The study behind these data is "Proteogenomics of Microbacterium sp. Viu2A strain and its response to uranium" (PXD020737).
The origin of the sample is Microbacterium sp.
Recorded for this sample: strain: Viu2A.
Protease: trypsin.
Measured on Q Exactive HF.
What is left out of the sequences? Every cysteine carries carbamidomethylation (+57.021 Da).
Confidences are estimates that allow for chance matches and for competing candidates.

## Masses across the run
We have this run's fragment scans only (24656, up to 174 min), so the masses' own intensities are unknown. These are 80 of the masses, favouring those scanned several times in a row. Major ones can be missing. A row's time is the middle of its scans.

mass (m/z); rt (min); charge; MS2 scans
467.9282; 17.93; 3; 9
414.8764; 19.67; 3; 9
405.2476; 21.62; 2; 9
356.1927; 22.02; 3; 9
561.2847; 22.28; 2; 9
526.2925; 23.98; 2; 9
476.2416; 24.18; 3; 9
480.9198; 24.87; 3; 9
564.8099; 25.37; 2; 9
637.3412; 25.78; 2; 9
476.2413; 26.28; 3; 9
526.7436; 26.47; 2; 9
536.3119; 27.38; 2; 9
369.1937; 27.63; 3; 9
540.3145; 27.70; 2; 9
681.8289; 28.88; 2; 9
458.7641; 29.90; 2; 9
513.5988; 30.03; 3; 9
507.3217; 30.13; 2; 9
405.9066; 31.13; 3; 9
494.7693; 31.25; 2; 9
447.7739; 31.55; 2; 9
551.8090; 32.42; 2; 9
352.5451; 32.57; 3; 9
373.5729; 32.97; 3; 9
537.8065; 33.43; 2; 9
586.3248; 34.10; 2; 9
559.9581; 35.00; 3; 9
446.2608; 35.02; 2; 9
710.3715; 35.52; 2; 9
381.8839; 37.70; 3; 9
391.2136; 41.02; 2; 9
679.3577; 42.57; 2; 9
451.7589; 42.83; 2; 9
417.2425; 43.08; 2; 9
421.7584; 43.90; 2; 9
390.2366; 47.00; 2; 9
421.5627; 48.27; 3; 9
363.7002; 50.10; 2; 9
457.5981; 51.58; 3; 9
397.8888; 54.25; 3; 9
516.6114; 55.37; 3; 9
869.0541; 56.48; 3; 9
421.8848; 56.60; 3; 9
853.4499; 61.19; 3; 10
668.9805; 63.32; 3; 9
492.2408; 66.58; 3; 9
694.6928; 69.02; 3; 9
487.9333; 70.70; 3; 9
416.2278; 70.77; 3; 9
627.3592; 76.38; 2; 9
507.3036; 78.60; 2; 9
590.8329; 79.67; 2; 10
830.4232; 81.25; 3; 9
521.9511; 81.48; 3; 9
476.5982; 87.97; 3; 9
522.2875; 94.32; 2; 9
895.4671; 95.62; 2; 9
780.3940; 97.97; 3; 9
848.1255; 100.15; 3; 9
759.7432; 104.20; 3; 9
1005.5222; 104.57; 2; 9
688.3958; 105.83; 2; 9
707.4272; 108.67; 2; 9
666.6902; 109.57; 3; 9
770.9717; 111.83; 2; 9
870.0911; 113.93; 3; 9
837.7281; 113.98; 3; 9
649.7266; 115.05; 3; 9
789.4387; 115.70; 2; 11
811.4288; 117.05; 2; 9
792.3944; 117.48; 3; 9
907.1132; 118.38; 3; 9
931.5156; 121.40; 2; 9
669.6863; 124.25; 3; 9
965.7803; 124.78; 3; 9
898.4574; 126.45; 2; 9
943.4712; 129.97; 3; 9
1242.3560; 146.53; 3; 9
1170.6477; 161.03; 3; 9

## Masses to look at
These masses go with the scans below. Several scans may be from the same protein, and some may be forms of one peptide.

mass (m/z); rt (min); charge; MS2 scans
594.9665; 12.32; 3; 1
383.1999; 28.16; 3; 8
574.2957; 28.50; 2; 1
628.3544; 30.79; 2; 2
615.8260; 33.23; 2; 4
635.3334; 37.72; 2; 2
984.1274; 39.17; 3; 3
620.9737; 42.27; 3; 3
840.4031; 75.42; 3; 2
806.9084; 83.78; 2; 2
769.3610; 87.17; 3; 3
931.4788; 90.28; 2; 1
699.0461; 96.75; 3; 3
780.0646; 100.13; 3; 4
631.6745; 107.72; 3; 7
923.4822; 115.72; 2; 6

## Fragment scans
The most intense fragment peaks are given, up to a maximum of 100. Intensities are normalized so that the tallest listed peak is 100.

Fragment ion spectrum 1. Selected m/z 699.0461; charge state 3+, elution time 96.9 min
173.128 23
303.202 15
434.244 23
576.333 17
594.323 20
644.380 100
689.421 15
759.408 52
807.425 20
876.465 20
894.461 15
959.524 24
Peptide: TLEHLNVSLETVDPIMGVK - 90%
Peak labels: y3 (303.202); y4 (434.244); b5 (594.323); y6 (644.380); y7 (759.408); b7 (807.425); y16++ (876.465); b8 (894.461); y9 (959.524)

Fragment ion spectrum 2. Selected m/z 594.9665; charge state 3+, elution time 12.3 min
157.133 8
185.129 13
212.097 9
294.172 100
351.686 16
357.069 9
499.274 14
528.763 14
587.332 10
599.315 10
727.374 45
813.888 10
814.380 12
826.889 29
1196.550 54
Peptide: IAEREQPQEDAAGRGR - 90%
Peak labels: a2 (157.133); b2 (185.129); y6++ (294.172); y7++ (351.686); y5-NH3 (499.274); y10++ (528.763); y6 (587.332); b5 (599.315); b6 (727.374); y8-NH3 (814.380); y15-NH3++ (826.889); b10 (1196.550)

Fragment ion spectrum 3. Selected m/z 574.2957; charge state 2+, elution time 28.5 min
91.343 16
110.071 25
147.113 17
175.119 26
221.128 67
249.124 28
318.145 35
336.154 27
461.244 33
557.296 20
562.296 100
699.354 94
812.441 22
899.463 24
Peptide: TFSIHTSGAAR - 99%
Peak labels: immonium H (110.071); y1 (175.119); a2 (221.128); b2 (249.124); b3-H2O (318.145); b3 (336.154); y5 (461.244); y6 (562.296); y7 (699.354); y8 (812.441); y9 (899.463)

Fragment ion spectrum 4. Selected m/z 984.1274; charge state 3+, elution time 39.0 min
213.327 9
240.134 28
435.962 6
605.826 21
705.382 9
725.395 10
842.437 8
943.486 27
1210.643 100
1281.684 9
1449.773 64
Peptide: GNGGNGNSNGNGQSQSAPAAPAVTHSITEGAK - 60%; or none of these - 40%
Peak labels: internal APA (240.134); y12++ (605.826); y7 (705.382); y15++ (725.395); y8 (842.437); y9 (943.486); y12 (1210.643); y13 (1281.684); y15 (1449.773)

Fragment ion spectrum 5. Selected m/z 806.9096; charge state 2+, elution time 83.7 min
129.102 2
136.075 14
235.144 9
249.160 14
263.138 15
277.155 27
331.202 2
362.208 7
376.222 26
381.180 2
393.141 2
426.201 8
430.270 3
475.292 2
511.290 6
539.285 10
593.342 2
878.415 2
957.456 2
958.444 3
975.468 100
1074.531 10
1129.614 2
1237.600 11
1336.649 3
Peptide: YLVYVPGGSMNGISR - 90%
Peak labels: immonium Y (136.075); internal VY-CO (235.144); a2 (249.160); internal VY (263.138); b2 (277.155); internal VYV (362.208); b3 (376.222); internal LVYV (475.292); a4 (511.290); b4 (539.285); y9 (878.415); y10-H2O (957.456); y10-NH3 (958.444); y10 (975.468); y11 (1074.531); y12 (1237.600)

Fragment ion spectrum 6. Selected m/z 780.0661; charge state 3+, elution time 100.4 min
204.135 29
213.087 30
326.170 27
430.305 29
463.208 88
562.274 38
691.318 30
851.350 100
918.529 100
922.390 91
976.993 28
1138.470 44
Peptide: KKLGLGLLETFSEACEVCAGR - 90%
Peak labels: y4 (463.208); y5 (562.274); y6 (691.318); y7 (851.350); y8 (922.390); y10 (1138.470)

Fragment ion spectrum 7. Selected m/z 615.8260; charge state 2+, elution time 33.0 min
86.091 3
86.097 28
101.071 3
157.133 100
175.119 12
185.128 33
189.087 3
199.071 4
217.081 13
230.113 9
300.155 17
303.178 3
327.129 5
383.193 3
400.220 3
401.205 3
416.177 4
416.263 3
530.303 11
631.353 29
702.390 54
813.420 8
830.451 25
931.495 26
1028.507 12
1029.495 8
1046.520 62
Peptide: AIDTQATNLQR - 99%
Peak labels: immonium L/I (86.097); immonium Q (101.071); a2 (157.133); y1 (175.119); b2 (185.128); internal DT-CO (189.087); internal DT-H2O (199.071); internal DT (217.081); internal TQ (230.113); b3 (300.155); y2 (303.178); b4-H2O (383.193); internal ATNL (400.220); b4 (401.205); internal DTQA (416.177); y3 (416.263); y4 (530.303); y5 (631.353); y6 (702.390); y7-NH3 (813.420); y7 (830.451); y8 (931.495); y9-H2O (1028.507); y9-NH3 (1029.495); y9 (1046.520)

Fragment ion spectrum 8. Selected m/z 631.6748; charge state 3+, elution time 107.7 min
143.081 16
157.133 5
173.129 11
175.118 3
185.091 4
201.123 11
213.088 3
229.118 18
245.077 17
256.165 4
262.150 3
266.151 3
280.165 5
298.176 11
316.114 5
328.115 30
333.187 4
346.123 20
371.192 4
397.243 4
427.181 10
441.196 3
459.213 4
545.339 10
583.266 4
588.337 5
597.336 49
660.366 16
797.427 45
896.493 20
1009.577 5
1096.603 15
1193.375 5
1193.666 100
Peptide: AAIDETVPSLVHDLVASR - 99%
Peak labels: b2 (143.081); internal TV-CO (173.129); y1 (175.118); internal PS (185.091); internal TV (201.123); internal ID (229.118); internal DE (245.077); b3 (256.165); y2 (262.150); internal TVP-H2O (280.165); internal TVP (298.176); internal DET-H2O (328.115); y3 (333.187); internal DET (346.123); b4 (371.192); internal VPSL (397.243); y5 (545.339); b6-H2O (583.266); y11-H2O++ (588.337); y11++ (597.336); y6 (660.366); y7 (797.427); y8 (896.493); y9 (1009.577); y11 (1193.666)

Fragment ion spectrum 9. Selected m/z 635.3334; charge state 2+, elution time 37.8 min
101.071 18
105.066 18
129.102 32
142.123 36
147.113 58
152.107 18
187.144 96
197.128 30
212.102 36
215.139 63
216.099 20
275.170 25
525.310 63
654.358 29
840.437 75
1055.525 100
Peptide: LTSQWEHIQK - 99%
Peak labels: immonium Q (101.071); y1-H2O (129.102); y1 (147.113); a2 (187.144); b2-H2O (197.128); b2 (215.139); internal SQ (216.099); y2 (275.170); y4 (525.310); y5 (654.358); y6 (840.437); y8 (1055.525)

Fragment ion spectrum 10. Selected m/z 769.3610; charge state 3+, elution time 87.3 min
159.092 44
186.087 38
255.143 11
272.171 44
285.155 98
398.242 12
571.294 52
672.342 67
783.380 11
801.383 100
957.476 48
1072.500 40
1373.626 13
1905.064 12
Peptide: NAVLYSGEVDWDGVETGNQPR - 99%
Peak labels: immonium W (159.092); b2 (186.087); y2-NH3 (255.143); y2 (272.171); b3 (285.155); b4 (398.242); y5 (571.294); y6 (672.342); y7-H2O (783.380); y7 (801.383); y9 (957.476); y10 (1072.500)

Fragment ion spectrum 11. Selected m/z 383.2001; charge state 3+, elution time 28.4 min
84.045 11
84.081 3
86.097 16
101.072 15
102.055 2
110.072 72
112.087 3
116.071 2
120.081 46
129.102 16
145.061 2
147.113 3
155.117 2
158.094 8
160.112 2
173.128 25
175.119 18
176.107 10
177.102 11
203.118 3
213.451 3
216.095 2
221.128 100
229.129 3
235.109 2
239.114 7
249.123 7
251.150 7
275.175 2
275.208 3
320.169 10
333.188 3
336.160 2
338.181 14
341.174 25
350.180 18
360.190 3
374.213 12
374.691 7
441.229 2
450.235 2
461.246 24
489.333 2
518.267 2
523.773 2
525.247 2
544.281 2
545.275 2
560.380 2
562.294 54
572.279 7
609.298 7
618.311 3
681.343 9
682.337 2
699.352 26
The same neutral mass as scan 3, in a different charge state and at about the same time. Shared peaks include that scan's b2, b3, y1, y5, y6 and y7.
Peptide: TFSIHTSGAAR - 99%
Peak labels: immonium L/I (86.097); immonium H (110.072); immonium R-NH3 (112.087); immonium F (120.081); internal SG (145.061); y1-NH3 (158.094); y1 (175.119); a2 (221.128); y2-NH3 (229.129); internal FS (235.109); internal HT (239.114); b2 (249.123); internal IH (251.150); internal SIH-H2O (320.169); b3 (336.160); internal SIH (338.181); y7-H2O++ (341.174); y7++ (350.180); y4 (374.213); y9-H2O++ (441.229); y9++ (450.235); y5 (461.246); y10++ (523.773); y6-H2O (544.281); y6 (562.294); y7-H2O (681.343); y7 (699.352)

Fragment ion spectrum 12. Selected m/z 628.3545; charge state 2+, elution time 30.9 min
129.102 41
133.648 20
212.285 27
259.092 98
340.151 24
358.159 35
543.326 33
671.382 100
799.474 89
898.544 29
Peptide: EEVVKQLSPAR - 99%
Peak labels: b2 (259.092); b3-H2O (340.151); b3 (358.159); y5 (543.326); y6 (671.382); y7 (799.474); y8 (898.544)

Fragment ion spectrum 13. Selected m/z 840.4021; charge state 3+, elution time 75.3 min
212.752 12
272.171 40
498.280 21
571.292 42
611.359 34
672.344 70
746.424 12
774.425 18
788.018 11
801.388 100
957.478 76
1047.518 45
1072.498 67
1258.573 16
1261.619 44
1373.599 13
Compared with scan 10, this peptide measures about 213.12 Da heavier. Recurring here: scan 10's y2, y5, y6, y7, y9 and y10. Moved by the same mass: scan 10's b3 to 498.280 (b5 here), b4 to 611.359 (b6 here).
Peptide: GRNAVLYSGEVDWDGVETGNQPR - 95%
Peak labels: y2 (272.171); b5 (498.280); y5 (571.292); b6 (611.359); y6 (672.344); b7 (774.425); y7 (801.388); y9 (957.478); b10 (1047.518); y10 (1072.498); y11 (1258.573); b12 (1261.619); y12 (1373.599)

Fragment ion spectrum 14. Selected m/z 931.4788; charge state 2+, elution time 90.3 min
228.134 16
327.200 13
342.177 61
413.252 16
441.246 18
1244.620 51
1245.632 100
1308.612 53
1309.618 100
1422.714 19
Peptide: VQNVLPSM[+15.9949]EAAFVDIGR - 90%
Peak labels: b2 (228.134); internal NVL (327.200); b3 (342.177); a4 (413.252); b4 (441.246); y12-CH4SO (1244.620); y12 (1308.612)

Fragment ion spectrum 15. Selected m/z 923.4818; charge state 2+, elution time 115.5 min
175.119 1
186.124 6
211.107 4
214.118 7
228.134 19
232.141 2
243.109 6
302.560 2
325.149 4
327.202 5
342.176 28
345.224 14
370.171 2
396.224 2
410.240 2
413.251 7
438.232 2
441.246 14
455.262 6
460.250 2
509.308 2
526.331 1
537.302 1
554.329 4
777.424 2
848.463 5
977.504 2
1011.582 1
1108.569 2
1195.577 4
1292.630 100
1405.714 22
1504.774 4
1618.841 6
Against scan 14, the neutral mass is about 15.99 Da lighter. Recurring here: that scan's b2, b3 and b4. Moved by the same mass: scan 14's y12 to 1292.630.
Peptide: VQNVLPSMEAAFVDIGR - 99%
Peak labels: y1 (175.119); internal NV-CO (186.124); b2-NH3 (211.107); internal NV (214.118); b2 (228.134); y2 (232.141); internal QN (243.109); b3-NH3 (325.149); internal NVL (327.202); b3 (342.176); y3 (345.224); a4 (413.251); b4 (441.246); internal QNVL (455.262); y4 (460.250); a5 (526.331); b5-NH3 (537.302); b5 (554.329); y7 (777.424); y8 (848.463); y9 (977.504); y11 (1195.577); y12 (1292.630); y13 (1405.714); y14 (1504.774)

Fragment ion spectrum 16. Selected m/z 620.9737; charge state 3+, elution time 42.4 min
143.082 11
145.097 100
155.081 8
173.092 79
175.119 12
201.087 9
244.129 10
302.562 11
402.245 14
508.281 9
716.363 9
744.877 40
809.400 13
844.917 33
Peptide: TAAEGATEDQLTRDVQR - 90%
Peak labels: internal AA (143.082); a2 (145.097); b2-H2O (155.081); b2 (173.092); y1 (175.119); internal AE (201.087); b3 (244.129); y3 (402.245); y8++ (508.281); y12++ (716.363); y13++ (744.877); y14++ (809.400); y15++ (844.917)

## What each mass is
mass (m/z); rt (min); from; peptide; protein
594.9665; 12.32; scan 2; IAEREQPQEDAAGRGR; Ribonuclease E (A0AAD3X5V5)
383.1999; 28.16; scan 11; TFSIHTSGAAR; pgi
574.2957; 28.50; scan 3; TFSIHTSGAAR; pgi
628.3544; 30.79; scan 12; EEVVKQLSPAR; aspA
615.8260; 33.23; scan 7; AIDTQATNLQR; 2-oxoisovalerate dehydrogenase subunit alpha (A0AAD3X2B7)
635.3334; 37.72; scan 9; LTSQWEHIQK; Ribonuclease E (A0AAD3X5V5)
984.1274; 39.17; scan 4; GNGGNGNSNGNGQSQSAPAAPAVTHSITEGAK (uncertain); Ribonuclease E (A0AAD3X5V5), if the peptide is right
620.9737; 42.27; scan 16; TAAEGATEDQLTRDVQR; Ribonuclease E (A0AAD3X5V5)
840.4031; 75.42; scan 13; GRNAVLYSGEVDWDGVETGNQPR; Ribonuclease E (A0AAD3X5V5)
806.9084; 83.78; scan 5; YLVYVPGGSMNGISR; Ribonuclease E (A0AAD3X5V5)
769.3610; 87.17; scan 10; NAVLYSGEVDWDGVETGNQPR; Ribonuclease E (A0AAD3X5V5)
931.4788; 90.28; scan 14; VQNVLPSM[+15.9949]EAAFVDIGR; Ribonuclease E (A0AAD3X5V5)
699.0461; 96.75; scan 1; TLEHLNVSLETVDPIMGVK; argG
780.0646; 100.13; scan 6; KKLGLGLLETFSEACEVCAGR; Ribonuclease E (A0AAD3X5V5)
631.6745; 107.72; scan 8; AAIDETVPSLVHDLVASR; pgi
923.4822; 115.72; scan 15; VQNVLPSMEAAFVDIGR; Ribonuclease E (A0AAD3X5V5)

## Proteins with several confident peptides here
- Scans 2, 5, 6, 9, 10, 13, 14, 15 and 16: 8 peptides of Ribonuclease E (F6W70_09845, A0AAD3X5V5, Microbacterium maritypicum). These scans cover residues 199-214, 330-369, 407-421, 449-475 and 669-689 of its 864 residues. Scan 4 may belong here too.
- Scans 3, 8 and 11: 2 peptides of Glucose-6-phosphate isomerase (pgi, A0A4Y4BCR0, Microbacterium maritypicum). These scans cover residues 2-30 of its 535 residues.